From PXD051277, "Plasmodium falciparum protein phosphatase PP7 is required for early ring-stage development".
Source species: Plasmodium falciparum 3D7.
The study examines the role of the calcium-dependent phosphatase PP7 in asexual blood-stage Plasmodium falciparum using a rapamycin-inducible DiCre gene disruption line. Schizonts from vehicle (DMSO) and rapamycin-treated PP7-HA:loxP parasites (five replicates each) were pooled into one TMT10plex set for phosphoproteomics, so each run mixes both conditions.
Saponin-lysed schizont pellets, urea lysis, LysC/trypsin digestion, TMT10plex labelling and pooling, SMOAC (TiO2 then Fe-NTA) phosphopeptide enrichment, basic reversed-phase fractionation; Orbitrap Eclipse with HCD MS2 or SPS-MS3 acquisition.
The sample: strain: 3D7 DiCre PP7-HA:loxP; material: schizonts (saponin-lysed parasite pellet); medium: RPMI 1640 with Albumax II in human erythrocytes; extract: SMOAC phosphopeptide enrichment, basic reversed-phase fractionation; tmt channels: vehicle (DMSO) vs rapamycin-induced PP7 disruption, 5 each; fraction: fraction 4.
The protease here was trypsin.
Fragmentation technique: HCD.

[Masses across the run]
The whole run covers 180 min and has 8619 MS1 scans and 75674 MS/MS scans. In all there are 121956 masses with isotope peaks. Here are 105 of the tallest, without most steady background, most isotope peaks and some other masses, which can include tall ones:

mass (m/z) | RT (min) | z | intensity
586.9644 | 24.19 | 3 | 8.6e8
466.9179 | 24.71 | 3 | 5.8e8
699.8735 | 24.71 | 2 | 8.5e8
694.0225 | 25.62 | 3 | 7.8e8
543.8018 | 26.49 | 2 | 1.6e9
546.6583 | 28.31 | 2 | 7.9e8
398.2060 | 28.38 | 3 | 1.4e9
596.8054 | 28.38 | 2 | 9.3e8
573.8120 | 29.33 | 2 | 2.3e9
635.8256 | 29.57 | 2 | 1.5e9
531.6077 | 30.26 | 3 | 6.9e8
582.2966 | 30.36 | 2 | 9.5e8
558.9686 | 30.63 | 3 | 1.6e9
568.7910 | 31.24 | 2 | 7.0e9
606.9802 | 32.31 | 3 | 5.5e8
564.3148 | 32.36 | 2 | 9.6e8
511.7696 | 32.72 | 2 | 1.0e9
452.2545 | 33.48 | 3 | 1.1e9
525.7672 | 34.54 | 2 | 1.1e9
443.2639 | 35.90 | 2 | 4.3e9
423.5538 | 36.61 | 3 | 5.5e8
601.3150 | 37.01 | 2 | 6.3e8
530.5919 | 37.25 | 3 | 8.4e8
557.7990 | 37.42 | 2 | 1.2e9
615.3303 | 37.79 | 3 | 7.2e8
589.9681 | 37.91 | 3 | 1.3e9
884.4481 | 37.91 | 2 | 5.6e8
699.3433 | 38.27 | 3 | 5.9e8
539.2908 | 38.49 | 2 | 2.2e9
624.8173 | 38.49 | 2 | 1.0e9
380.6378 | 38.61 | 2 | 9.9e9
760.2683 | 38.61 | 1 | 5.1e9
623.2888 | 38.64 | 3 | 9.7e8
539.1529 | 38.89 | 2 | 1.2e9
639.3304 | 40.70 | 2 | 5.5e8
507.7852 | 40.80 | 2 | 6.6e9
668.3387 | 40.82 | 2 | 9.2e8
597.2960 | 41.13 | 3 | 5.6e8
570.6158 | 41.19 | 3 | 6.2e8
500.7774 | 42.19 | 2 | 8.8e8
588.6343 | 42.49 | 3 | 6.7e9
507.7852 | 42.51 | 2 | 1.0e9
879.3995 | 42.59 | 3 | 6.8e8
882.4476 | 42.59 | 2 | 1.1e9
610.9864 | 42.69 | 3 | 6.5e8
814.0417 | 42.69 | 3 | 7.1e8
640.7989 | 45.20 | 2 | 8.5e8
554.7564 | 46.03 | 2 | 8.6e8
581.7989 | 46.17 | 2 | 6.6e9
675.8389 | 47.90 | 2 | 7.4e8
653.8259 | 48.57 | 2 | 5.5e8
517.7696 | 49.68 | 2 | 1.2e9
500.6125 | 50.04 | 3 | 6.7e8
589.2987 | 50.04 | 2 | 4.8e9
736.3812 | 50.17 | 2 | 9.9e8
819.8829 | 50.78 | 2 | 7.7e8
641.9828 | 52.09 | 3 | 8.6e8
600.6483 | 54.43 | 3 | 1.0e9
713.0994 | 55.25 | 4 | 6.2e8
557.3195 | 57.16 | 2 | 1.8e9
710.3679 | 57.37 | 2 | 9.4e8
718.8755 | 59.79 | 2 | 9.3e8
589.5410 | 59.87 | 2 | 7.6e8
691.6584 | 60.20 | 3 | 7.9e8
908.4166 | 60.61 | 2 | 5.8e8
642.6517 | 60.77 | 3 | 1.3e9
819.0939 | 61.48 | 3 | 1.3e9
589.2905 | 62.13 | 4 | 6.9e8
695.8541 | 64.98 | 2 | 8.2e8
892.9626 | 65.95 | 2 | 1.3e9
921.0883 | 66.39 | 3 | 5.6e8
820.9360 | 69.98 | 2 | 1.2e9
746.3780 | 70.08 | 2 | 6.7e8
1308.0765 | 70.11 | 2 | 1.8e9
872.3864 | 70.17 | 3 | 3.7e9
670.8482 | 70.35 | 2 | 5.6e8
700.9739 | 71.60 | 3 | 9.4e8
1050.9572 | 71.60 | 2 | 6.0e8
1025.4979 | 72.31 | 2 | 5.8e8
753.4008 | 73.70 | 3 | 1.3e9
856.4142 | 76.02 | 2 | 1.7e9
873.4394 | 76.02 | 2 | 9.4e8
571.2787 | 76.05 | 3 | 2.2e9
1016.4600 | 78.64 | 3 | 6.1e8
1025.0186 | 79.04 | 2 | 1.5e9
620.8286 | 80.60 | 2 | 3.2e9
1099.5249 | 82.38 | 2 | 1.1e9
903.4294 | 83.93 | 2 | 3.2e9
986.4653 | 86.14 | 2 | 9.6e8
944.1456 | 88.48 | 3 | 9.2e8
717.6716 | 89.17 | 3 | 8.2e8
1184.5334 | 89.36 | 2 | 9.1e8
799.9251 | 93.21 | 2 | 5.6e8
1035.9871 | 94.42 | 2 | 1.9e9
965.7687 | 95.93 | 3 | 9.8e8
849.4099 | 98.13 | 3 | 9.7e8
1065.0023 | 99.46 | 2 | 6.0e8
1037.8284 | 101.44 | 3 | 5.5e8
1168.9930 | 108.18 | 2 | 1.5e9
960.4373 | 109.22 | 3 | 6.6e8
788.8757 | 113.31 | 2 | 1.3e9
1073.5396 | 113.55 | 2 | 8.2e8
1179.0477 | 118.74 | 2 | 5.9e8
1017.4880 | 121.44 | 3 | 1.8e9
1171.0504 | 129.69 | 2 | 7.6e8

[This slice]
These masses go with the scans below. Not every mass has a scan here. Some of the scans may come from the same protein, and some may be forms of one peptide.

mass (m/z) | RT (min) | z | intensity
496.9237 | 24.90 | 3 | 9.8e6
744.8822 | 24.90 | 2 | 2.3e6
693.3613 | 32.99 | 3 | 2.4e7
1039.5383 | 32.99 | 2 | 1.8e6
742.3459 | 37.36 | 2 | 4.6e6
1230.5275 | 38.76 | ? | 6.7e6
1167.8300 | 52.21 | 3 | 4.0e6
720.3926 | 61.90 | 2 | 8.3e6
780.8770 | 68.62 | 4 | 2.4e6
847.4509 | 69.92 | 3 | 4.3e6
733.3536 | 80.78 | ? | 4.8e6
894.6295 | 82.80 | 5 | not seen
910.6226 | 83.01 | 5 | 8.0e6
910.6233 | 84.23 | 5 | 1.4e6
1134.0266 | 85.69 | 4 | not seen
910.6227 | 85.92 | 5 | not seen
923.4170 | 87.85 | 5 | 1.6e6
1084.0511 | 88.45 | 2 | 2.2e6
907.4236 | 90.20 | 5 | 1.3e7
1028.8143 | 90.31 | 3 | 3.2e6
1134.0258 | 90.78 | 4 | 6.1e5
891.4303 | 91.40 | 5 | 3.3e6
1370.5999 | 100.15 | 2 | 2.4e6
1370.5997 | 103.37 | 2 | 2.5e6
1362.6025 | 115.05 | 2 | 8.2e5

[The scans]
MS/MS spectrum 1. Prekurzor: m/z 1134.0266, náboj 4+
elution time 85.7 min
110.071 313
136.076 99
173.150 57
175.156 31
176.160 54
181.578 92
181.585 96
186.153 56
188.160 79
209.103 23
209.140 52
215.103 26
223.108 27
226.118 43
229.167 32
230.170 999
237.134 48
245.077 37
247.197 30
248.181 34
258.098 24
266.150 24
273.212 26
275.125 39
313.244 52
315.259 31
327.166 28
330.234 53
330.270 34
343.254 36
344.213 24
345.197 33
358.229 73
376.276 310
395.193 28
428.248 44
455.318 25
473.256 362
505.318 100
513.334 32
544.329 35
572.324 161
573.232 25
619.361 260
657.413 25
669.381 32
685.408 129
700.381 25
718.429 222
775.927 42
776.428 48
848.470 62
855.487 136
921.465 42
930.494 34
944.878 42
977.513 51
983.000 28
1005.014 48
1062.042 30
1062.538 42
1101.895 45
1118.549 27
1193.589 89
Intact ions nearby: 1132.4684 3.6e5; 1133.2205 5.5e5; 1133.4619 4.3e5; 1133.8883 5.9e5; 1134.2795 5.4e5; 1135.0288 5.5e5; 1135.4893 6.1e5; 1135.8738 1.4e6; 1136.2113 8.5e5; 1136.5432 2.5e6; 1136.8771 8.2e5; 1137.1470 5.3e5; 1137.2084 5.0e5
Match: (tmt)-QDVLYETDK(tmt)PQTMDEAS(ph)YEETVDEDAHHVNEK(tmt)
ID confidence: very low
Other possibilities: (tmt)-QDVLYETDK(tmt)PQTMDEASY(ph)EETVDEDAHHVNEK(tmt) (very low); (tmt)-QDVLYETDK(tmt)PQTMDEASYEET(ph)VDEDAHHVNEK(tmt) (very low)
Labelled peaks, assuming the first: y1 (376.276) | y2 (505.318) | y3 (619.361) | y4 (718.429) | y5 (855.487) | y5²⁺ (428.248) | b1 (358.229) | b2 (473.256) | b3 (572.324) | b4 (685.408) | b5 (848.470) | b6 (977.513) | b8 (1193.589) | b9²⁺ (775.927) | b14²⁺ (1062.042) | b12-NH3²⁺ (930.494) | a1 (330.234) | a3 (544.329) | a4 (657.413) | internal-AH (209.103) | internal-HV-CO (209.140) | internal-DV (215.103) | internal-PQ (226.118) | internal-HV (237.134) | internal-DE (245.077) | internal-HH (275.125) | internal-PQT (327.166) | internal-K(tmt)P (455.318) | internal-PQTMD (573.232) | imm(H) (110.071) | imm(Y) (136.076) | tag ion (230.170) | b9²⁺+i (776.428) | b14²⁺+i (1062.538)

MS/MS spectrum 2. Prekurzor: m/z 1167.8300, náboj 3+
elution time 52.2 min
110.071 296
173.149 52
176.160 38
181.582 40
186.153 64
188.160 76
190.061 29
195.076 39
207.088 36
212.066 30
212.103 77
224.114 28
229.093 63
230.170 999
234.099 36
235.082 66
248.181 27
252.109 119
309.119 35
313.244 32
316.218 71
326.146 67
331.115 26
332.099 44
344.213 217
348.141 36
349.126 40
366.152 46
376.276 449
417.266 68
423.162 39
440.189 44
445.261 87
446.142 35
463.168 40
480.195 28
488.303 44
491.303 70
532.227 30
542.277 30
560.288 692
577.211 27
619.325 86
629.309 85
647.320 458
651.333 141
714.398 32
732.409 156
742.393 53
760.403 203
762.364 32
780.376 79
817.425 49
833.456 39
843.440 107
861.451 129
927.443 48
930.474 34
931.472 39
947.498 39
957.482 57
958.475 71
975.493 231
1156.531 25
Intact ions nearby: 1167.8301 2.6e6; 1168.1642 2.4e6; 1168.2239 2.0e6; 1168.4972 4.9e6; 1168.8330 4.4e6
Match: (tmt)-NTDSITNPNNNHNNNNS(ph)GDNNFEC(cam)DK(tmt)
ID confidence: fairly high
Labelled peaks: y1 (376.276) | y2 (491.303) | y3 (651.333) | y4 (780.376) | y5 (927.443) | b1 (344.213) | b2 (445.261) | b3 (560.288) | b4 (647.320) | b5 (760.403) | b6 (861.451) | b7 (975.493) | y4-H2O (762.364) | b3-H2O (542.277) | b4-H2O (629.309) | b5-H2O (742.393) | b6-H2O (843.440) | b7-H2O (957.482) | b7-NH3 (958.475) | a1 (316.218) | a2 (417.266) | a4 (619.325) | a5 (732.409) | a6 (833.456) | a7 (947.498) | internal-NP (212.103) | internal-NH-CO (224.114) | internal-NN (229.093) | internal-NH (252.109) | internal-NPN (326.146) | internal-NNH (366.152) | internal-NPNN (440.189) | internal-NNNH (480.195) | imm(H) (110.071) | tag ion (230.170)

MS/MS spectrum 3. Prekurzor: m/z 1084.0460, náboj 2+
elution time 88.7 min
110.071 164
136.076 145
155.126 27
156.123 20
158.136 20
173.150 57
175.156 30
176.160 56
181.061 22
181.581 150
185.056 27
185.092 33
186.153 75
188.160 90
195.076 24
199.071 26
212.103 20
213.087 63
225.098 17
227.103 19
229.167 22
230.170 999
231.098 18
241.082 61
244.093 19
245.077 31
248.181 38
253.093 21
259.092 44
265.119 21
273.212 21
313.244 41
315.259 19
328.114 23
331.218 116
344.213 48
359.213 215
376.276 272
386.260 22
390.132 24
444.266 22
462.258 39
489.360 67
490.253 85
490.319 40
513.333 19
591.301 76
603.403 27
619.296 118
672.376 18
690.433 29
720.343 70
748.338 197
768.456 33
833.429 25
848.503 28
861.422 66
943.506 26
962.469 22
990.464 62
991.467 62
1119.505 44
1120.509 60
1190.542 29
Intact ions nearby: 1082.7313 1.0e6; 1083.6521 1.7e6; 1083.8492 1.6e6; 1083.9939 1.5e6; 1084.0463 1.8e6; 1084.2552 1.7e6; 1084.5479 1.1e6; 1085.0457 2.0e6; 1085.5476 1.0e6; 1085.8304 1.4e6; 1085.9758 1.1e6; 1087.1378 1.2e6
Match: (tmt)-EMEELEEAEGTSNLK(tmt)
ID confidence: high
Labelled peaks: y1 (376.276) | y2 (489.360) | y3 (603.403) | y4 (690.433) | y6 (848.503) | b1 (359.213) | b2 (490.253) | b3 (619.296) | b4 (748.338) | b5 (861.422) | b6 (990.464) | b7 (1119.505) | b8 (1190.542) | a1 (331.218) | a2 (462.258) | a3 (591.301) | a4 (720.343) | a5 (833.429) | a6 (962.469) | internal-MEE (390.132) | tag ion (230.170) | b6+i (991.467) | b7+i (1120.509)

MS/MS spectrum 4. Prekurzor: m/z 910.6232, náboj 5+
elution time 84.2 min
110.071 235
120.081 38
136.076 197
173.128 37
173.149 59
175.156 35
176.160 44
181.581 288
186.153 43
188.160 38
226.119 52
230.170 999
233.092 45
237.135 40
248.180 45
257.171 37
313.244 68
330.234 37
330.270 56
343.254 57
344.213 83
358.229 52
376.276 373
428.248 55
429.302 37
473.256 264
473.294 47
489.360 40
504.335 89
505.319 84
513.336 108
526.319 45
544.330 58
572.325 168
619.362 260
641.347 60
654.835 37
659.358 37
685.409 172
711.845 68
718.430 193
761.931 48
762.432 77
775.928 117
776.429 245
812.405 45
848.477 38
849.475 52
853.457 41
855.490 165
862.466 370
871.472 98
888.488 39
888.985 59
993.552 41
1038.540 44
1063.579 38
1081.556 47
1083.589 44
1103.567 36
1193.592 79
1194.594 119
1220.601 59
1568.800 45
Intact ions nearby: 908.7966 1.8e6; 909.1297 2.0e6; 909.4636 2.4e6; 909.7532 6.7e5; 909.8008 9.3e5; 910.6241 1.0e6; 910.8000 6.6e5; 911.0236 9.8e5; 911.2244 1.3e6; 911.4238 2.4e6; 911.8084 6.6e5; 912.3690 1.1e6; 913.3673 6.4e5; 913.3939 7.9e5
Match: (tmt)-QDVLYETDK(tmt)PQTM(ox)DEAS(ph)YEETVDEDAHHVNEK(tmt)
ID confidence: very low
Other possibilities: (tmt)-QDVLYETDK(tmt)PQTM(ox)DEASY(ph)EETVDEDAHHVNEK(tmt) (very low); (tmt)-QDVLYETDK(tmt)PQTM(ox)DEASYEET(ph)VDEDAHHVNEK(tmt) (very low); (tmt)-QDVLYETDK(tmt)PQT(ph)M(ox)DEASYEETVDEDAHHVNEK(tmt) (very low)
Labelled peaks, assuming the first: y1 (376.276) | y2 (505.319) | y3 (619.362) | y4 (718.430) | y5 (855.490) | y5²⁺ (428.248) | y7 (1063.579) | y10²⁺ (711.845) | b1 (358.229) | b2 (473.256) | b3 (572.325) | b4 (685.409) | b5 (848.477) | b8 (1193.592) | b9²⁺ (775.928) | b11²⁺ (888.488) | a1 (330.234) | a3 (544.330) | internal-PQ (226.119) | internal-HV (237.135) | internal-DK(tmt) (473.294) | imm(H) (110.071) | imm(Y) (136.076) | tag ion (230.170) | b11²⁺+i (888.985)

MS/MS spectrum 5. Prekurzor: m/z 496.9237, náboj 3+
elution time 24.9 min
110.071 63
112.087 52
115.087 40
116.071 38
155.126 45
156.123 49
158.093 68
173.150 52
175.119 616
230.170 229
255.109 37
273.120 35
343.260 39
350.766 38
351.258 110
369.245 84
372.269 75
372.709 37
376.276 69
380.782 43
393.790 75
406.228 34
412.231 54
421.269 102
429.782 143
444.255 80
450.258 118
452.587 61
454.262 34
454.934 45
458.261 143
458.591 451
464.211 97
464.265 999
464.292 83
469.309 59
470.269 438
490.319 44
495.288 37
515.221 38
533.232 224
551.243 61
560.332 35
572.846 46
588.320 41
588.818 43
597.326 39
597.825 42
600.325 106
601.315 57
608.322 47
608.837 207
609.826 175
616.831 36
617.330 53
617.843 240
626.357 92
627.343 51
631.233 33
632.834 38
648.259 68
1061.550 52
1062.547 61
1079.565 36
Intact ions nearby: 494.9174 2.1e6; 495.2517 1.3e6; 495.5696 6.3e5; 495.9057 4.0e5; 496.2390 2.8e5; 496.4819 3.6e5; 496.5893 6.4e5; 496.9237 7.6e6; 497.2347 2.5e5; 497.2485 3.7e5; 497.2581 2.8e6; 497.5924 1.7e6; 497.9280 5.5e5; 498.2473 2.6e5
Match: (tmt)-K(tmt)RDS(ph)SSDR
ID confidence: high
Labelled peaks: y1 (175.119) | y4 (464.211) | b2²⁺ (372.269) | b3²⁺ (429.782) | y1-NH3 (158.093) | y2-NH3 (273.120) | y5-H3PO4 (533.232) | y6-H3PO4 (648.259) | b3-NH3²⁺ (421.269) | b4-H3PO4²⁺ (464.292) | b7-H3PO4²⁺ (608.837) | precursor-H3PO4³⁺ (464.265) | imm(R-NH3) (112.087) | tag ion (230.170)

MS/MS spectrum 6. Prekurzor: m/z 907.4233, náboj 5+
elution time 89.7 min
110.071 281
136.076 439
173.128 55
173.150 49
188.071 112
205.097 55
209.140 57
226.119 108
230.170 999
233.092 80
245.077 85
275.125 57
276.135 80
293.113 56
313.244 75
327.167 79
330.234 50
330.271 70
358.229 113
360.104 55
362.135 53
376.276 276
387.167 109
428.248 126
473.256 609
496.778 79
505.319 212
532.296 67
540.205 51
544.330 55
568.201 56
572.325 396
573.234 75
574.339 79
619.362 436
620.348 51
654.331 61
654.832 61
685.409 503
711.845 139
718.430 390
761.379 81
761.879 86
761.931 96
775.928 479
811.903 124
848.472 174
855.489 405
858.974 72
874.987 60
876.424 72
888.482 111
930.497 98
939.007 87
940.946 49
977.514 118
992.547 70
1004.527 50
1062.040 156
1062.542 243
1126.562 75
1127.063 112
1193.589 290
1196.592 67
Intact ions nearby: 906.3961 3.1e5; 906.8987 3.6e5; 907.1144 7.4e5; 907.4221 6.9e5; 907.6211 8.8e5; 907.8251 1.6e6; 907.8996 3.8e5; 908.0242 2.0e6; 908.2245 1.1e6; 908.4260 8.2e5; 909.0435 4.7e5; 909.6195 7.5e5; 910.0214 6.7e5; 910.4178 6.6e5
Match: (tmt)-QDVLYETDK(tmt)PQTMDEAS(ph)YEETVDEDAHHVNEK(tmt)
ID confidence: low
Other possibilities: (tmt)-QDVLYETDK(tmt)PQTMDEASY(ph)EETVDEDAHHVNEK(tmt) (very low)
Labelled peaks, assuming the first: y1 (376.276) | y2 (505.319) | y3 (619.362) | y4 (718.430) | y5 (855.489) | y5²⁺ (428.248) | y6 (992.547) | y6²⁺ (496.778) | y7²⁺ (532.296) | y9²⁺ (654.331) | y10²⁺ (711.845) | y11²⁺ (761.379) | y12²⁺ (811.903) | y13²⁺ (876.424) | y14²⁺ (940.946) | b1 (358.229) | b2 (473.256) | b3 (572.325) | b4 (685.409) | b5 (848.472) | b6 (977.514) | b8 (1193.589) | b9²⁺ (775.928) | b11²⁺ (888.482) | b12²⁺ (939.007) | b13²⁺ (1004.527) | b14²⁺ (1062.040) | b15²⁺ (1126.562) | b12-NH3²⁺ (930.497) | b17-H3PO4²⁺ (1196.592) | a1 (330.234) | a3 (544.330) | internal-PQ (226.119) | internal-DE (245.077) | internal-HH (275.125) | internal-YE (293.113) | internal-PQT (327.167) | internal-DED (360.104) | internal-PQTMD (573.234) | internal-TDK(tmt) (574.339) | imm(H) (110.071) | imm(Y) (136.076) | tag ion (230.170) | y9²⁺+i (654.832) | y11²⁺+i (761.879) | b14²⁺+i (1062.542) | b15²⁺+i (1127.063)

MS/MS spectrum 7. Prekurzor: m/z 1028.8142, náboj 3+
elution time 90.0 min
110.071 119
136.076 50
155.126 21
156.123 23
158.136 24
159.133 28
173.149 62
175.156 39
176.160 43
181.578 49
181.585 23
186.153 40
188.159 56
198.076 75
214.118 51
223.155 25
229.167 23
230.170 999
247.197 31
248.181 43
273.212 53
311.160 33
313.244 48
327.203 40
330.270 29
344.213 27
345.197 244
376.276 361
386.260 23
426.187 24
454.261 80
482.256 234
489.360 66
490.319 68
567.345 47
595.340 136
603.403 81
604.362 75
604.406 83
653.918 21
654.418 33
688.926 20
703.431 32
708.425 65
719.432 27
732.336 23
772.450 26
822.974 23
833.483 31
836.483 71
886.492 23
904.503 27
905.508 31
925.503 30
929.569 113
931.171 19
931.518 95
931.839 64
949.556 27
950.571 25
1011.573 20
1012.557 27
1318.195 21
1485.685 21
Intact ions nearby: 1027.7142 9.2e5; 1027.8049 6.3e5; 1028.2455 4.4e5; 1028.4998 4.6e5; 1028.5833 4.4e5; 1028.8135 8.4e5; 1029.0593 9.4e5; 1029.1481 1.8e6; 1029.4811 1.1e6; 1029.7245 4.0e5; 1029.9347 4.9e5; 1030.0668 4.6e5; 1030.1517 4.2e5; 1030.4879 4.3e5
Match: (tmt)-DHIIQIK(tmt)S(ph)S(ph)DT(ph)EDNSVNNK(tmt)
ID confidence: very low
Other possibilities: (tmt)-DHIIQIK(tmt)S(ph)S(ph)DTEDNS(ph)VNNK(tmt) (very low); (tmt)-DHIIQIK(tmt)SS(ph)DT(ph)EDNS(ph)VNNK(tmt) (very low); (tmt)-DHIIQIK(tmt)S(ph)SDT(ph)EDNS(ph)VNNK(tmt) (very low)
Labelled peaks, assuming the first: y1 (376.276) | y2 (490.319) | y3 (604.362) | y4 (703.431) | y6 (904.503) | b1 (345.197) | b2 (482.256) | b3 (595.340) | b4 (708.425) | b5 (836.483) | b7²⁺ (653.918) | y5-H2O (772.450) | y6-H2O (886.492) | a2 (454.261) | a3 (567.345) | imm(H) (110.071) | tag ion (230.170) | b7²⁺+i (654.418) | y6+i (905.508)

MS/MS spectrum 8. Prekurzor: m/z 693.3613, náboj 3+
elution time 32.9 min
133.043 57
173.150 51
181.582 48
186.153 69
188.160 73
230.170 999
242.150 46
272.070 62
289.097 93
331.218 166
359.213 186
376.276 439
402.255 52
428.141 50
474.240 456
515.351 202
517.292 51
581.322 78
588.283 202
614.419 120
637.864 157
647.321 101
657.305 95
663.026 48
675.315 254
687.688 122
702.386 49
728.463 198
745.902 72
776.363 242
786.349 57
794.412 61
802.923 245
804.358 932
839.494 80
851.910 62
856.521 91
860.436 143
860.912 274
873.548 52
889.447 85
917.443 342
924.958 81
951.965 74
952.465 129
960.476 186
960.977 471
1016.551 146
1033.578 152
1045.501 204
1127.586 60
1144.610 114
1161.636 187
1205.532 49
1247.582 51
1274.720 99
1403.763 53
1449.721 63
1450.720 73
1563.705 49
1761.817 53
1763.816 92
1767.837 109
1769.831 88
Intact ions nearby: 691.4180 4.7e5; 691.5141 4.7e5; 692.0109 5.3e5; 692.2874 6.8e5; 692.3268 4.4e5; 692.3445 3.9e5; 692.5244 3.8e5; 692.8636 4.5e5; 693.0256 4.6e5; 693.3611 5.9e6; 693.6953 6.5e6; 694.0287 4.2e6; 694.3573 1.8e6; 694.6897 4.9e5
Match: (tmt)-EDNSEIQC(cam)QNVRK(tmt)
ID confidence: high
Labelled peaks: y1 (376.276) | y5 (873.548) | y6 (1033.578) | y6²⁺ (517.292) | y7 (1161.636) | y7²⁺ (581.322) | y8 (1274.720) | y8²⁺ (637.864) | y9 (1403.763) | y9²⁺ (702.386) | y10²⁺ (745.902) | y11²⁺ (802.923) | y12²⁺ (860.436) | b1 (359.213) | b2 (474.240) | b3 (588.283) | b4 (675.315) | b5 (804.358) | b6 (917.443) | b7 (1045.501) | b8 (1205.532) | b12²⁺ (851.910) | y2-NH3 (515.351) | y3-NH3 (614.419) | y4-NH3 (728.463) | y5-NH3 (856.521) | y6-NH3 (1016.551) | y7-NH3 (1144.610) | y11-NH3²⁺ (794.412) | b4-H2O (657.305) | b5-H2O (786.349) | a1 (331.218) | a4 (647.321) | a5 (776.363) | a6 (889.447) | precursor-NH3³⁺ (687.688) | internal-IQ (242.150) | internal-QC(cam) (289.097) | imm(C(cam)) (133.043) | tag ion (230.170)

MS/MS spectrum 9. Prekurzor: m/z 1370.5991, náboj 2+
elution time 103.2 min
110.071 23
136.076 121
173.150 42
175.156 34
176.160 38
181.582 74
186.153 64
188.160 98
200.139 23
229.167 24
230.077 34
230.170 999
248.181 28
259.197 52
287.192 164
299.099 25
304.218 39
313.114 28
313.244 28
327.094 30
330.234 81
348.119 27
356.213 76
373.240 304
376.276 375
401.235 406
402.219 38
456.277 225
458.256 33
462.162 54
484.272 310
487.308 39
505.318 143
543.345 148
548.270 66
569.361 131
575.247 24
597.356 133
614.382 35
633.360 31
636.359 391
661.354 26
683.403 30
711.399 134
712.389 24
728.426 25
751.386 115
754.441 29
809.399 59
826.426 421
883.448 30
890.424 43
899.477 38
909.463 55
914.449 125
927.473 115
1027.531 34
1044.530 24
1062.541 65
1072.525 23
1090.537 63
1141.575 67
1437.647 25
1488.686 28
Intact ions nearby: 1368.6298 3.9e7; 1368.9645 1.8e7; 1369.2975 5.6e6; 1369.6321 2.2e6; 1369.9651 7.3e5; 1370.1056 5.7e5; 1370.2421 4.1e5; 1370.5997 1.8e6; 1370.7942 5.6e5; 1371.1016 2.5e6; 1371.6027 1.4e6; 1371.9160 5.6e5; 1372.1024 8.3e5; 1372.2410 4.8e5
Match: (tmt)-GNM(ox)INDTYYS(ph)DNIYDMEK(tmt)
ID confidence: low
Other possibilities: (tmt)-GNM(ox)INDT(ph)YYSDNIYDMEK(tmt) (very low); (tmt)-GNM(ox)INDTY(ph)YSDNIYDMEK(tmt) (very low)
Labelled peaks, assuming the first: y1 (376.276) | y2 (505.318) | y3 (636.359) | y4 (751.386) | y5 (914.449) | y6 (1027.531) | y7 (1141.575) | b1 (287.192) | b2 (401.235) | b3 (548.270) | b4 (661.354) | b6 (890.424) | y2-H2O (487.308) | y10-H3PO4 (1488.686) | b3-CH4SO (484.272) | b4-CH4SO (597.356) | b5-CH4SO (711.399) | b6-CH4SO (826.426) | b7-CH4SO (927.473) | b8-CH4SO (1090.537) | a1 (259.197) | a2 (373.240) | a4 (633.360) | imm(Y) (136.076) | tag ion (230.170)

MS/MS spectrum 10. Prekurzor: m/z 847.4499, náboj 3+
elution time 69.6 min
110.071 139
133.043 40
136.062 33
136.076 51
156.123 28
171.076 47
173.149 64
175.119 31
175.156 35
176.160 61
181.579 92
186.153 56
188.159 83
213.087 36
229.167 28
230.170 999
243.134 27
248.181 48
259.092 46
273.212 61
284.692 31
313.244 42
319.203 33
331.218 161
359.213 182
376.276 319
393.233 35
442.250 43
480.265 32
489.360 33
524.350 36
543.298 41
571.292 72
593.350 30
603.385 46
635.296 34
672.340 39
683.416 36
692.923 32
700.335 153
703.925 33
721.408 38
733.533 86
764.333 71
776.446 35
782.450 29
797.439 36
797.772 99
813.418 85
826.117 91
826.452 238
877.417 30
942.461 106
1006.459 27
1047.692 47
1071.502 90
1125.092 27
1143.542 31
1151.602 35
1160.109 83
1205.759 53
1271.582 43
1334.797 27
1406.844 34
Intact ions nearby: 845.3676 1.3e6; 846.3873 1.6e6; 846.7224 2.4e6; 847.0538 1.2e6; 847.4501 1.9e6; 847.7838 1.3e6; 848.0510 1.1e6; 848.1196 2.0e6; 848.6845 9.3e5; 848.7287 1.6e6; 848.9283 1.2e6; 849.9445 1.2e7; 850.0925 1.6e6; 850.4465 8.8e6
Match: (tmt)-EM(ox)EELEEAEGTSNLK(tmt)K(tmt)
ID confidence: high
Labelled peaks: y1 (376.276) | y2 (733.533) | y5 (1047.692) | y5²⁺ (524.350) | y7 (1205.759) | y7²⁺ (603.385) | y8 (1334.797) | b1 (359.213) | b3 (635.296) | b4 (764.333) | b5 (877.417) | b6 (1006.459) | b2-CH4SO (442.250) | b3-CH4SO (571.292) | b4-CH4SO (700.335) | b5-CH4SO (813.418) | b6-CH4SO (942.461) | b7-CH4SO (1071.502) | b9-CH4SO (1271.582) | a1 (331.218) | precursor-CH4SO³⁺ (826.117) | tag ion (230.170) | precursor-CH4SO³⁺+i (826.452)

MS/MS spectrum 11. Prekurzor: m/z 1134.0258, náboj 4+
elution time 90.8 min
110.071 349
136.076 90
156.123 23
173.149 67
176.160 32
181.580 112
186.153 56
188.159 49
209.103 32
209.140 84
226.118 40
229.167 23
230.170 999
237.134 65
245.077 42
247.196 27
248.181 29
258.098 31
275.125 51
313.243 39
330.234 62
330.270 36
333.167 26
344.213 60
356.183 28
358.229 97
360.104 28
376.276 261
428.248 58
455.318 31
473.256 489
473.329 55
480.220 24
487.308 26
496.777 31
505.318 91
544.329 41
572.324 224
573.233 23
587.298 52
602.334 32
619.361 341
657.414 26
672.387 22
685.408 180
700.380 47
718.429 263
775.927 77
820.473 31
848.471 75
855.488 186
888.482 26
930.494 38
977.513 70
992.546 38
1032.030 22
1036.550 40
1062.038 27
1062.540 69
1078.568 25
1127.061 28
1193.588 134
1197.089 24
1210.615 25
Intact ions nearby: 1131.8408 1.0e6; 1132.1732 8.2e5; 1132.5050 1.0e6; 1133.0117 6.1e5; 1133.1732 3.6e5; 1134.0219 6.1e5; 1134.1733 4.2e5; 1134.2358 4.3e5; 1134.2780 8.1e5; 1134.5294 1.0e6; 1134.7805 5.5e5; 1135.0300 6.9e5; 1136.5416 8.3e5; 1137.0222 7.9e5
Match: (tmt)-QDVLYETDK(tmt)PQTMDEAS(ph)YEETVDEDAHHVNEK(tmt)
ID confidence: low
Other possibilities: (tmt)-QDVLYETDK(tmt)PQTMDEASYEET(ph)VDEDAHHVNEK(tmt) (very low); (tmt)-QDVLYETDK(tmt)PQTMDEASY(ph)EETVDEDAHHVNEK(tmt) (very low)
Labelled peaks, assuming the first: y1 (376.276) | y2 (505.318) | y3 (619.361) | y4 (718.429) | y5 (855.488) | y5²⁺ (428.248) | y6 (992.546) | y6²⁺ (496.777) | b1 (358.229) | b2 (473.256) | b3 (572.324) | b4 (685.408) | b5 (848.471) | b6 (977.513) | b7 (1078.568) | b8 (1193.588) | b9²⁺ (775.927) | b11²⁺ (888.482) | b14²⁺ (1062.038) | y2-H2O (487.308) | y3-NH3 (602.334) | b12-NH3²⁺ (930.494) | a1 (330.234) | a3 (544.329) | a4 (657.414) | a5 (820.473) | internal-AH (209.103) | internal-HV-CO (209.140) | internal-PQ (226.118) | internal-HV (237.134) | internal-DE (245.077) | internal-HH (275.125) | internal-DED (360.104) | internal-K(tmt)P (455.318) | internal-HVNE (480.220) | internal-PQTMD (573.233) | imm(H) (110.071) | imm(Y) (136.076) | tag ion (230.170)

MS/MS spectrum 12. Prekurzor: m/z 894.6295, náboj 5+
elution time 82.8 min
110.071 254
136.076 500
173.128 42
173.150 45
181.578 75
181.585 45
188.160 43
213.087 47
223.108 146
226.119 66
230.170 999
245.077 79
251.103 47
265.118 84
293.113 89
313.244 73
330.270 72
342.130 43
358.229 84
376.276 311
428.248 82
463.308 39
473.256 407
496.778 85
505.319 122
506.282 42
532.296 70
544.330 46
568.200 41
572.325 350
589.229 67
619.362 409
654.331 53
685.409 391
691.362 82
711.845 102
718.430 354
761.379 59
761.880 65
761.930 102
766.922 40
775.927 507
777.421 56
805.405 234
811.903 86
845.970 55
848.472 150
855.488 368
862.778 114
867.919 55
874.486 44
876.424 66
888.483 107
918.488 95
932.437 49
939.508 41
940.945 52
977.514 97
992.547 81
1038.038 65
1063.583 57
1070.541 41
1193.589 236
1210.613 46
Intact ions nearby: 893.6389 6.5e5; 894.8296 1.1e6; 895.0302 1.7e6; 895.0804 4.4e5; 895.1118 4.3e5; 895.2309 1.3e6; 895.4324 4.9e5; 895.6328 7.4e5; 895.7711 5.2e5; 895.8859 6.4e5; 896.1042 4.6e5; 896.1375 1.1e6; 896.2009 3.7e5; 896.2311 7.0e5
Match: (tmt)-QDVLYETDK(tmt)PQTM(ox)DEASYEETVDEDAHHVNEK(tmt)
ID confidence: high
Labelled peaks: y1 (376.276) | y2 (505.319) | y3 (619.362) | y4 (718.430) | y5 (855.488) | y5²⁺ (428.248) | y6 (992.547) | y6²⁺ (496.778) | y7 (1063.583) | y7²⁺ (532.296) | y9²⁺ (654.331) | y10²⁺ (711.845) | y11²⁺ (761.379) | y12²⁺ (811.903) | y13²⁺ (876.424) | y14²⁺ (940.945) | b1 (358.229) | b2 (473.256) | b3 (572.325) | b4 (685.409) | b5 (848.472) | b6 (977.514) | b8 (1193.589) | b9²⁺ (775.927) | b11²⁺ (888.483) | y13-NH3²⁺ (867.919) | y14-NH3²⁺ (932.437) | b9-H2O²⁺ (766.922) | a3 (544.330) | internal-SY-CO (223.108) | internal-PQ (226.119) | internal-DE (245.077) | internal-SY (251.103) | internal-YE-CO (265.118) | internal-YE (293.113) | internal-PQTM(ox)D (589.229) | imm(H) (110.071) | imm(Y) (136.076) | tag ion (230.170) | y11²⁺+i (761.880)

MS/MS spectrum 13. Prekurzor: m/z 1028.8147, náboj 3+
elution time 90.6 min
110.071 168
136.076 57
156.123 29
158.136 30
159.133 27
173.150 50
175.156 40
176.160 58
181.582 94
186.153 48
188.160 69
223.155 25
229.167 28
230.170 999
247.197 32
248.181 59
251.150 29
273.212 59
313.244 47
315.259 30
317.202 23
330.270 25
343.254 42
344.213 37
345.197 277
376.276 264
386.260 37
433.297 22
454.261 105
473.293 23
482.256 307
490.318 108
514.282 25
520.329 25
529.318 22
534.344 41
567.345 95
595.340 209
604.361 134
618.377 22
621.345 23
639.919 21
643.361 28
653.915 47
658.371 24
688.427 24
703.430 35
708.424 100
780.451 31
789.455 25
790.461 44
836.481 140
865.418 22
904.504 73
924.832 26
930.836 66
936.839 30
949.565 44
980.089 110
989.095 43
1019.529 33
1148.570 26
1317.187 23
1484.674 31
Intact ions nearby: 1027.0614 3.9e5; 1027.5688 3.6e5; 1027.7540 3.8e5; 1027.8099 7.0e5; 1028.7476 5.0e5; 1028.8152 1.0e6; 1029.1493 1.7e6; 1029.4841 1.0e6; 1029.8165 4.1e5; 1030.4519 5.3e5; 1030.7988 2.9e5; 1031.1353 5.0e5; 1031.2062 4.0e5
Match: (tmt)-DHIIQIK(tmt)S(ph)S(ph)DT(ph)EDNSVNNK(tmt)
ID confidence: high
Labelled peaks: y1 (376.276) | y2 (490.318) | y3 (604.361) | y4 (703.430) | y5 (790.461) | y6 (904.504) | y7 (1019.529) | y8 (1148.570) | b1 (345.197) | b2 (482.256) | b3 (595.340) | b4 (708.424) | b5 (836.481) | b6 (949.565) | b7²⁺ (653.915) | y2-NH3 (473.293) | b8-H3PO4²⁺ (688.427) | a1 (317.202) | a2 (454.261) | a3 (567.345) | internal-HI-CO (223.155) | internal-HI (251.150) | imm(H) (110.071) | tag ion (230.170)

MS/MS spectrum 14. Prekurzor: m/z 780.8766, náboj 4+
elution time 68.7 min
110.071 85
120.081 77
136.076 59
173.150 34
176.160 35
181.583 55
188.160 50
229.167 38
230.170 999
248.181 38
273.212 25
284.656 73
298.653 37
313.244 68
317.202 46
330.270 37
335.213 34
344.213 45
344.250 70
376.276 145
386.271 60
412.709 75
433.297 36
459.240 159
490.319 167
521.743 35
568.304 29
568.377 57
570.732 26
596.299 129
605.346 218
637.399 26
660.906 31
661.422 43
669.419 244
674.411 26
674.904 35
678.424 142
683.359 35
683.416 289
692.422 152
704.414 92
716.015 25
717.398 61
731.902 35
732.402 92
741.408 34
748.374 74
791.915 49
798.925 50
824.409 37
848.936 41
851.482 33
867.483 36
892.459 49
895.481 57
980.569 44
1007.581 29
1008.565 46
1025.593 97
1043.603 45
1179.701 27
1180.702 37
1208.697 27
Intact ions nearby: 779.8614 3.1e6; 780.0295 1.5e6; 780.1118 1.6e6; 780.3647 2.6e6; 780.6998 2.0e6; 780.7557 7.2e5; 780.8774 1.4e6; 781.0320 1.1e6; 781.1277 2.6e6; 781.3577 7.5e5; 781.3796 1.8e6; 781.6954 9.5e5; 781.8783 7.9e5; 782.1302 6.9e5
Match: (tmt)-NDHIDTNK(tmt)GENYS(ph)NEFVDNK(tmt)
ID confidence: medium
Other possibilities: (tmt)-NDHIDTNK(tmt)GENY(ph)SNEFVDNK(tmt) (very low)
Labelled peaks, assuming the first: y1 (376.276) | y2 (490.319) | y3 (605.346) | y4 (704.414) | y5 (851.482) | b1 (344.213) | b2 (459.240) | b3 (596.299) | b3²⁺ (298.653) | b5 (824.409) | b5²⁺ (412.709) | b10²⁺ (791.915) | b11²⁺ (848.936) | a3 (568.304) | imm(H) (110.071) | imm(F) (120.081) | imm(Y) (136.076) | tag ion (230.170)

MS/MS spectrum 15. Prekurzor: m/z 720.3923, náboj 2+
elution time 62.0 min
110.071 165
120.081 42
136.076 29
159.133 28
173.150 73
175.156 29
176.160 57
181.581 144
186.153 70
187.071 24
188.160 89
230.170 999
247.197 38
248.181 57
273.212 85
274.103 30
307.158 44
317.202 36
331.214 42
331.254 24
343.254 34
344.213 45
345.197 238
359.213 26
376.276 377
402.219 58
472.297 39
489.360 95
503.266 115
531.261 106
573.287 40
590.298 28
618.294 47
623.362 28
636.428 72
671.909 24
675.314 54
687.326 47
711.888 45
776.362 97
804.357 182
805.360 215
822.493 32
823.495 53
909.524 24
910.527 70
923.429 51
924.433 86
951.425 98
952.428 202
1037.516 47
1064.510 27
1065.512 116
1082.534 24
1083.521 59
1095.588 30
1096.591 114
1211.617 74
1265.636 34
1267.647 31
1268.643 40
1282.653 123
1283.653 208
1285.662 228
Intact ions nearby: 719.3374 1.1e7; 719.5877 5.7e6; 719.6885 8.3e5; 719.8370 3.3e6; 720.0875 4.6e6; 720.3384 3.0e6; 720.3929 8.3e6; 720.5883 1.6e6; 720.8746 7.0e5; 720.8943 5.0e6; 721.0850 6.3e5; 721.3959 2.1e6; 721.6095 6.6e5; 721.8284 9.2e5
Match: (tmt)-DGESGEFLK(tmt)
ID confidence: high
Labelled peaks: y1 (376.276) | y2 (489.360) | y3 (636.428) | y5 (822.493) | y6 (909.524) | y8 (1095.588) | b1 (345.197) | b2 (402.219) | b3 (531.261) | b4 (618.294) | b5 (675.314) | b6 (804.357) | b7 (951.425) | b8 (1064.510) | a1 (317.202) | a3 (503.266) | a4 (590.298) | a6 (776.362) | a7 (923.429) | internal-GES (274.103) | imm(F) (120.081) | tag ion (230.170)

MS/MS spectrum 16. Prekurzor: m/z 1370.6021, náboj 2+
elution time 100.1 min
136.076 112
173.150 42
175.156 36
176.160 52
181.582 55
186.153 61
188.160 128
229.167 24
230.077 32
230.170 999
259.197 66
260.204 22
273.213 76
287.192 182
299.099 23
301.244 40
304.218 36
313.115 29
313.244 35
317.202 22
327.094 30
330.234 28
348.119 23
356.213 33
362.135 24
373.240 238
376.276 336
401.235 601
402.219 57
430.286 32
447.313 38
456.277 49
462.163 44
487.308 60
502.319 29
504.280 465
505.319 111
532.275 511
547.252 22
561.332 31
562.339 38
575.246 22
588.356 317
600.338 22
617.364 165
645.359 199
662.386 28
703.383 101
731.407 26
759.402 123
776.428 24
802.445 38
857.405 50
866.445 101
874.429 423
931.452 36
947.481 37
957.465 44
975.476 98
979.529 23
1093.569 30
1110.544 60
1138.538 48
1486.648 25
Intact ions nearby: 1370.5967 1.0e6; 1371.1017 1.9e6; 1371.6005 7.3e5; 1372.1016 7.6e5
Match: (tmt)-GNMINDTYYSDNIY(ph)DM(ox)EK(tmt)
ID confidence: low
Other possibilities: (tmt)-GNMINDTYYS(ph)DNIYDM(ox)EK(tmt) (low); (tmt)-GNMINDTYY(ph)SDNIYDM(ox)EK(tmt) (very low)
Labelled peaks, assuming the first: y1 (376.276) | y2 (505.319) | b1 (287.192) | b2 (401.235) | b3 (532.275) | b4 (645.359) | b5 (759.402) | b6 (874.429) | b7 (975.476) | b8 (1138.538) | y2-H2O (487.308) | y3-CH4SO (588.356) | y4-CH4SO (703.383) | b6-NH3 (857.405) | b7-H2O (957.465) | b11-NH3 (1486.648) | a1 (259.197) | a2 (373.240) | a3 (504.280) | a4 (617.364) | a5 (731.407) | a7 (947.481) | a8 (1110.544) | internal-ND (230.077) | imm(Y) (136.076) | tag ion (230.170)

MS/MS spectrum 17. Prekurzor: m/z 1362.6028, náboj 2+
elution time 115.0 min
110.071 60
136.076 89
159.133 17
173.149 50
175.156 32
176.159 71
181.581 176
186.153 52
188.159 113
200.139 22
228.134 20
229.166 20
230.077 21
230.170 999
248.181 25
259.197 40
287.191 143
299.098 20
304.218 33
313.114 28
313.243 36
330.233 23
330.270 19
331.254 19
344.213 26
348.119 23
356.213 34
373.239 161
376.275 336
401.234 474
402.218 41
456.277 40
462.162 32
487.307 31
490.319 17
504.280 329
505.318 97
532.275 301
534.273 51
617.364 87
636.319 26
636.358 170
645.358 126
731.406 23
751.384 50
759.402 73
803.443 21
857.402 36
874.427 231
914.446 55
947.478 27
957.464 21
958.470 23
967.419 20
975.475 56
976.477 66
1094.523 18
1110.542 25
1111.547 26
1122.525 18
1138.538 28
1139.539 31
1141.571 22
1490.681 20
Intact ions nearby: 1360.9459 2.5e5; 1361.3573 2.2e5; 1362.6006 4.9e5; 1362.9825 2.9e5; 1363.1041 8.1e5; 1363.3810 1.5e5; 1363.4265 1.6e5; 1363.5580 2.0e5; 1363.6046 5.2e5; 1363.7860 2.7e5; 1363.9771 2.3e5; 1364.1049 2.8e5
Match: (tmt)-GNMINDTYYS(ph)DNIYDMEK(tmt)
ID confidence: low
Other possibilities: (tmt)-GNMINDTYY(ph)SDNIYDMEK(tmt) (low)
Labelled peaks, assuming the first: y1 (376.275) | y2 (505.318) | y3 (636.358) | y4 (751.384) | y5 (914.446) | y7 (1141.571) | b1 (287.191) | b2 (401.234) | b3 (532.275) | b4 (645.358) | b5 (759.402) | b6 (874.427) | b7 (975.475) | b8 (1138.538) | y2-H2O (487.307) | b6-NH3 (857.402) | b7-H2O (957.464) | a1 (259.197) | a2 (373.239) | a3 (504.280) | a4 (617.364) | a5 (731.406) | a7 (947.478) | a8 (1110.542) | internal-IN-CO (200.139) | internal-IN (228.134) | internal-ND (230.077) | imm(Y) (136.076) | tag ion (230.170) | b7-H2O+i (958.470) | b7+i (976.477) | a8+i (1111.547) | b8+i (1139.539)

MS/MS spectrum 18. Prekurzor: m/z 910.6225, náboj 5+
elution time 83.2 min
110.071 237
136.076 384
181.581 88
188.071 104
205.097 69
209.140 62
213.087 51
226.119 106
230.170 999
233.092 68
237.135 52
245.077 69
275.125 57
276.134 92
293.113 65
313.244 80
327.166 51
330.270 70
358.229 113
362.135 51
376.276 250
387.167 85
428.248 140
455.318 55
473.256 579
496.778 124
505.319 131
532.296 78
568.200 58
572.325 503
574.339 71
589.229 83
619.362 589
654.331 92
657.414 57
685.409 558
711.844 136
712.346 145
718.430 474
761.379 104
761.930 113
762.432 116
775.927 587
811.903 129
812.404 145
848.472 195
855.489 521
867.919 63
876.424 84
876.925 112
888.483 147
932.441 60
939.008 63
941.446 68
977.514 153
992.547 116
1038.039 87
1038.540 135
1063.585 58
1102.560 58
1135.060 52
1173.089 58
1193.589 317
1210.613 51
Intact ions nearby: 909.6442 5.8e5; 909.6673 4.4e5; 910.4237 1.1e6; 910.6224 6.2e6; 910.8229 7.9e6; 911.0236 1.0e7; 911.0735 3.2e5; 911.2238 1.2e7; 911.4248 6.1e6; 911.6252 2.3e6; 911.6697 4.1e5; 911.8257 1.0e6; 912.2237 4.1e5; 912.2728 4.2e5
Relative to scan 12, the neutral mass is about 79.96 Da heavier. Shared peaks include scan 12's y6²⁺, y7, y7²⁺, y9²⁺, y10²⁺, y11²⁺, y12²⁺ and y13²⁺.
Match: (tmt)-QDVLYETDK(tmt)PQTM(ox)DEASY(ph)EETVDEDAHHVNEK(tmt)
ID confidence: low
Other possibilities: (tmt)-QDVLYETDK(tmt)PQTM(ox)DEAS(ph)YEETVDEDAHHVNEK(tmt) (low)
Labelled peaks, assuming the first: y1 (376.276) | y2 (505.319) | y3 (619.362) | y4 (718.430) | y5 (855.489) | y5²⁺ (428.248) | y6 (992.547) | y6²⁺ (496.778) | y7 (1063.585) | y7²⁺ (532.296) | y9²⁺ (654.331) | y10²⁺ (711.844) | y11²⁺ (761.379) | y12²⁺ (811.903) | y13²⁺ (876.424) | b1 (358.229) | b2 (473.256) | b3 (572.325) | b4 (685.409) | b5 (848.472) | b6 (977.514) | b8 (1193.589) | b9²⁺ (775.927) | b11²⁺ (888.483) | b12²⁺ (939.008) | y13-NH3²⁺ (867.919) | y14-NH3²⁺ (932.441) | a4 (657.414) | internal-HV-CO (209.140) | internal-PQ (226.119) | internal-HV (237.135) | internal-DE (245.077) | internal-HH (275.125) | internal-YE (293.113) | internal-PQT (327.166) | internal-K(tmt)P (455.318) | internal-TDK(tmt) (574.339) | internal-PQTM(ox)D (589.229) | imm(H) (110.071) | imm(Y) (136.076) | tag ion (230.170) | y10²⁺+i (712.346) | y12²⁺+i (812.404) | y13²⁺+i (876.925)

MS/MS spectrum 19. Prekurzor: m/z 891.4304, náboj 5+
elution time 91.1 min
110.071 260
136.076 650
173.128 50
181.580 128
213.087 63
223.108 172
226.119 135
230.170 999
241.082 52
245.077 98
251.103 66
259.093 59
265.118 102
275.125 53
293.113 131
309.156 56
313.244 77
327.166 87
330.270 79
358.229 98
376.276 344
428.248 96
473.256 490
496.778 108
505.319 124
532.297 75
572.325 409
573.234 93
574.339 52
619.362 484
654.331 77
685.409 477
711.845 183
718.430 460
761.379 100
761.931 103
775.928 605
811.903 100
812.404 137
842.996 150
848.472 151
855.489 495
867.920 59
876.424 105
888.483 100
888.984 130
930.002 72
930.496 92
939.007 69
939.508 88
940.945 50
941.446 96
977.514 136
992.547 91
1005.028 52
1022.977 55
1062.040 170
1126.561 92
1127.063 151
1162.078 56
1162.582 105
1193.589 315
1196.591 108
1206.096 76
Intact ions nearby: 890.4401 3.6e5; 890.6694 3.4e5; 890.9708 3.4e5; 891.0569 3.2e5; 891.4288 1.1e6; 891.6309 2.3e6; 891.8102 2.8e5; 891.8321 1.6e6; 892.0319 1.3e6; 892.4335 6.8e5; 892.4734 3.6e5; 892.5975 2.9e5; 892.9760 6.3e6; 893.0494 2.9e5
Against scan 12, the neutral mass is about 16.00 Da lighter. Recurring here: that scan's y6²⁺, y7²⁺, y9²⁺, y10²⁺, y11²⁺, y12²⁺, y13²⁺ and y14²⁺.
Match: (tmt)-QDVLYETDK(tmt)PQTMDEASYEETVDEDAHHVNEK(tmt)
ID confidence: high
Labelled peaks: y1 (376.276) | y2 (505.319) | y3 (619.362) | y4 (718.430) | y5 (855.489) | y5²⁺ (428.248) | y6 (992.547) | y6²⁺ (496.778) | y7²⁺ (532.297) | y9²⁺ (654.331) | y10²⁺ (711.845) | y11²⁺ (761.379) | y12²⁺ (811.903) | y13²⁺ (876.424) | y14²⁺ (940.945) | b1 (358.229) | b2 (473.256) | b3 (572.325) | b4 (685.409) | b5 (848.472) | b6 (977.514) | b8 (1193.589) | b9²⁺ (775.928) | b11²⁺ (888.483) | b12²⁺ (939.007) | b14²⁺ (1062.040) | b15²⁺ (1126.561) | b16²⁺ (1162.078) | b12-H2O²⁺ (930.002) | b12-NH3²⁺ (930.496) | b17-H2O²⁺ (1196.591) | internal-SY-CO (223.108) | internal-PQ (226.119) | internal-EE-H2O (241.082) | internal-DE (245.077) | internal-SY (251.103) | internal-EE (259.093) | internal-YE-CO (265.118) | internal-HH (275.125) | internal-YE (293.113) | internal-PQT-H2O (309.156) | internal-PQT (327.166) | internal-PQTMD (573.234) | internal-TDK(tmt) (574.339) | imm(H) (110.071) | imm(Y) (136.076) | tag ion (230.170) | y12²⁺+i (812.404) | b11²⁺+i (888.984) | b12²⁺+i (939.508) | y14²⁺+i (941.446) | b15²⁺+i (1127.063) | b16²⁺+i (1162.582)

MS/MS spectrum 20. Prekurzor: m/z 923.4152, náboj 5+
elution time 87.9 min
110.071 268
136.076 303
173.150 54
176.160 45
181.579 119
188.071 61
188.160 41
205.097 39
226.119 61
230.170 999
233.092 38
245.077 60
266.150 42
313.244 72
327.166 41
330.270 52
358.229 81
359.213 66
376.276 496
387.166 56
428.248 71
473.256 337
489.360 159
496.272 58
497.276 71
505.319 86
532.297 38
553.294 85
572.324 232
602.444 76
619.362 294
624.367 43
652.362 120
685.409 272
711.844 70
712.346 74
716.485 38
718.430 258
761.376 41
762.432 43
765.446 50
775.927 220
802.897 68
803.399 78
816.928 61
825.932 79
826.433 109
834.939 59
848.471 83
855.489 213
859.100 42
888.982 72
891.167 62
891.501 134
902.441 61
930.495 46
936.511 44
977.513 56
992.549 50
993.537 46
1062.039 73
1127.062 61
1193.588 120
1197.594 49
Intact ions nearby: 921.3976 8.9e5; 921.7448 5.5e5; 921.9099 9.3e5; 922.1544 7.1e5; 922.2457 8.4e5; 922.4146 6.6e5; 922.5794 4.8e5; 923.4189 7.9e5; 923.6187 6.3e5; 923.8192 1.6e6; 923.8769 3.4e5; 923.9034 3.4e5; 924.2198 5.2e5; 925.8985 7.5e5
Match: (tmt)-QDVLYETDK(tmt)PQTMDEAS(ph)YEET(ph)VDEDAHHVNEK(tmt)
ID confidence: low
Other possibilities: (tmt)-QDVLYETDK(tmt)PQTMDEASY(ph)EET(ph)VDEDAHHVNEK(tmt) (very low); (tmt)-QDVLYETDK(tmt)PQTMDEAS(ph)Y(ph)EETVDEDAHHVNEK(tmt) (very low); (tmt)-QDVLYETDK(tmt)PQT(ph)MDEASYEET(ph)VDEDAHHVNEK(tmt) (very low)
Labelled peaks, assuming the first: y1 (376.276) | y2 (505.319) | y3 (619.362) | y4 (718.430) | y5 (855.489) | y5²⁺ (428.248) | y6 (992.549) | y7²⁺ (532.297) | y10²⁺ (711.844) | y11²⁺ (761.376) | b1 (358.229) | b2 (473.256) | b3 (572.324) | b4 (685.409) | b5 (848.471) | b6 (977.513) | b8 (1193.588) | b9²⁺ (775.927) | b14²⁺ (1062.039) | y12-H3PO4²⁺ (802.897) | b12-NH3²⁺ (930.495) | internal-PQ (226.119) | internal-DE (245.077) | internal-PQT (327.166) | imm(H) (110.071) | imm(Y) (136.076) | tag ion (230.170) | y10²⁺+i (712.346) | y12-H3PO4²⁺+i (803.399)

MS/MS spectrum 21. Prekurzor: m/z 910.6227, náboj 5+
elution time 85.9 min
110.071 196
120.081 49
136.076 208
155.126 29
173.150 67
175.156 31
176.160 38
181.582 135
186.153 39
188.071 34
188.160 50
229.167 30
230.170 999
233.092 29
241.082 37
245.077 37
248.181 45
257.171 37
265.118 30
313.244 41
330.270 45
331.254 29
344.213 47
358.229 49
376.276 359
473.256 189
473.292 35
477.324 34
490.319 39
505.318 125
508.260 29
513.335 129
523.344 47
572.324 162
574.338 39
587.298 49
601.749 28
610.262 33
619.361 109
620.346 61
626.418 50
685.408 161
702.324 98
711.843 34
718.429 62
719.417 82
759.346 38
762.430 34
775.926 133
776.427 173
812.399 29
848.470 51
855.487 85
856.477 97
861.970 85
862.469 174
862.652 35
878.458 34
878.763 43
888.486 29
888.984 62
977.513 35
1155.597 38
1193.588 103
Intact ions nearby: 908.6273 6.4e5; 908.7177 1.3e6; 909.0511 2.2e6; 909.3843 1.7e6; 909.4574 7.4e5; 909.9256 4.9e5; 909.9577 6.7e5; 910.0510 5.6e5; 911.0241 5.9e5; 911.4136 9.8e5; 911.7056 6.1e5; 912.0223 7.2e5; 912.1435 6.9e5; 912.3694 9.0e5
Match: (tmt)-QDVLYETDK(tmt)PQTM(ox)DEAS(ph)YEETVDEDAHHVNEK(tmt)
ID confidence: very low
Other possibilities: (tmt)-QDVLYETDK(tmt)PQTM(ox)DEASY(ph)EETVDEDAHHVNEK(tmt) (very low); (tmt)-QDVLYETDK(tmt)PQT(ph)M(ox)DEASYEETVDEDAHHVNEK(tmt) (very low); (tmt)-QDVLYETDK(tmt)PQTM(ox)DEASYEET(ph)VDEDAHHVNEK(tmt) (very low)
Labelled peaks, assuming the first: y1 (376.276) | y2 (505.318) | y3 (619.361) | y4 (718.429) | y5 (855.487) | y10²⁺ (711.843) | b1 (358.229) | b2 (473.256) | b3 (572.324) | b4 (685.408) | b5 (848.470) | b6 (977.513) | b8 (1193.588) | b9²⁺ (775.926) | b11²⁺ (888.486) | internal-TDK(tmt) (574.338) | imm(H) (110.071) | imm(Y) (136.076) | tag ion (230.170) | b9²⁺+i (776.427) | b11²⁺+i (888.984)

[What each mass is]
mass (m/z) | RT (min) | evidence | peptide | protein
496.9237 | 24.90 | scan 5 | (tmt)-K(tmt)RDS(ph)SSDR | RhopH3 (or a close relative)
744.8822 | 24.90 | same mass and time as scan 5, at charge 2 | (tmt)-K(tmt)RDS(ph)SSDR | RhopH3 (or a close relative)
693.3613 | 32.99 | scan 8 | (tmt)-EDNSEIQC(cam)QNVRK(tmt) | RhopH3
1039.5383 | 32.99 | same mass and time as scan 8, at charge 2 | (tmt)-EDNSEIQC(cam)QNVRK(tmt) | RhopH3
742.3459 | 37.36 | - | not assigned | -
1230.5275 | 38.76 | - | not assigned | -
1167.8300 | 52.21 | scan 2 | (tmt)-NTDSITNPNNNHNNNNS(ph)GDNNFEC(cam)DK(tmt) | DNA repair endonuclease XPF, putative (Q8ID22)
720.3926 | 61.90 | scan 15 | (tmt)-DGESGEFLK(tmt) | RhopH3
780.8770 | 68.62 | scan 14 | (tmt)-NDHIDTNK(tmt)GENYS(ph)NEFVDNK(tmt) (site uncertain) | Cyclic amine resistance locus protein (C0H483)
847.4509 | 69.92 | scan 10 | (tmt)-EM(ox)EELEEAEGTSNLK(tmt)K(tmt) | RhopH3 (or a close relative)
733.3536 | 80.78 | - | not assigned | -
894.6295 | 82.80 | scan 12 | (tmt)-QDVLYETDK(tmt)PQTM(ox)DEASYEETVDEDAHHVNEK(tmt) | RhopH3
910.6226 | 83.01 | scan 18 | (tmt)-QDVLYETDK(tmt)PQTM(ox)DEASY(ph)EETVDEDAHHVNEK(tmt) (site uncertain) | RhopH3
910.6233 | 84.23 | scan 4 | (tmt)-QDVLYETDK(tmt)PQTM(ox)DEAS(ph)YEETVDEDAHHVNEK(tmt) (site uncertain) | RhopH3
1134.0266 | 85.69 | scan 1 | (tmt)-QDVLYETDK(tmt)PQTMDEAS(ph)YEETVDEDAHHVNEK(tmt) (site uncertain) | RhopH3
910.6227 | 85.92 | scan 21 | (tmt)-QDVLYETDK(tmt)PQTM(ox)DEAS(ph)YEETVDEDAHHVNEK(tmt) (site uncertain) | RhopH3
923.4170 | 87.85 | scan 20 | (tmt)-QDVLYETDK(tmt)PQTMDEAS(ph)YEET(ph)VDEDAHHVNEK(tmt) (site uncertain) | RhopH3
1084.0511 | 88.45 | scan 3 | (tmt)-EMEELEEAEGTSNLK(tmt) | RhopH3 (or a close relative)
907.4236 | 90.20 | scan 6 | (tmt)-QDVLYETDK(tmt)PQTMDEAS(ph)YEETVDEDAHHVNEK(tmt) (site uncertain) | RhopH3
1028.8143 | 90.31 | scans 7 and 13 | (tmt)-DHIIQIK(tmt)S(ph)S(ph)DT(ph)EDNSVNNK(tmt) | DNA repair endonuclease XPF, putative (Q8ID22)
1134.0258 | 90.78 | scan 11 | (tmt)-QDVLYETDK(tmt)PQTMDEAS(ph)YEETVDEDAHHVNEK(tmt) (site uncertain) | RhopH3
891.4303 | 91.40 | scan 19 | (tmt)-QDVLYETDK(tmt)PQTMDEASYEETVDEDAHHVNEK(tmt) | RhopH3
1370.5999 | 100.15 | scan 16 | (tmt)-GNMINDTYYSDNIY(ph)DM(ox)EK(tmt) (site uncertain) | Cyclic amine resistance locus protein (C0H483)
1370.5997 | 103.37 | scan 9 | (tmt)-GNM(ox)INDTYYS(ph)DNIYDMEK(tmt) (site uncertain) | Cyclic amine resistance locus protein (C0H483)
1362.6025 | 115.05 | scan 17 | (tmt)-GNMINDTYYS(ph)DNIYDMEK(tmt) (site uncertain) | Cyclic amine resistance locus protein (C0H483)

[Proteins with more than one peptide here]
- Scans 1, 3, 4, 5, 6, 8, 10, 11, 12, 15, 18, 19, 20 and 21: 6 peptides of High molecular weight rhoptry protein 3 (RhopH3, Q8I395). These scans cover residues 169-177, 414-426, 720-751, 831-846 and 875-882 of its 897 residues. 3 of the peptides could also come from a close relative.
- Scans 2, 7 and 13: 2 peptides of DNA repair endonuclease XPF, putative (PF3D7_1368800, Q8ID22). These scans cover residues 681-699 and 782-807 of its 1700 residues.
- Scans 9, 14, 16 and 17: 2 peptides of Cyclic amine resistance locus protein (PF3D7_0321900, C0H483). These scans cover residues 368-385 and 579-598 of its 1283 residues.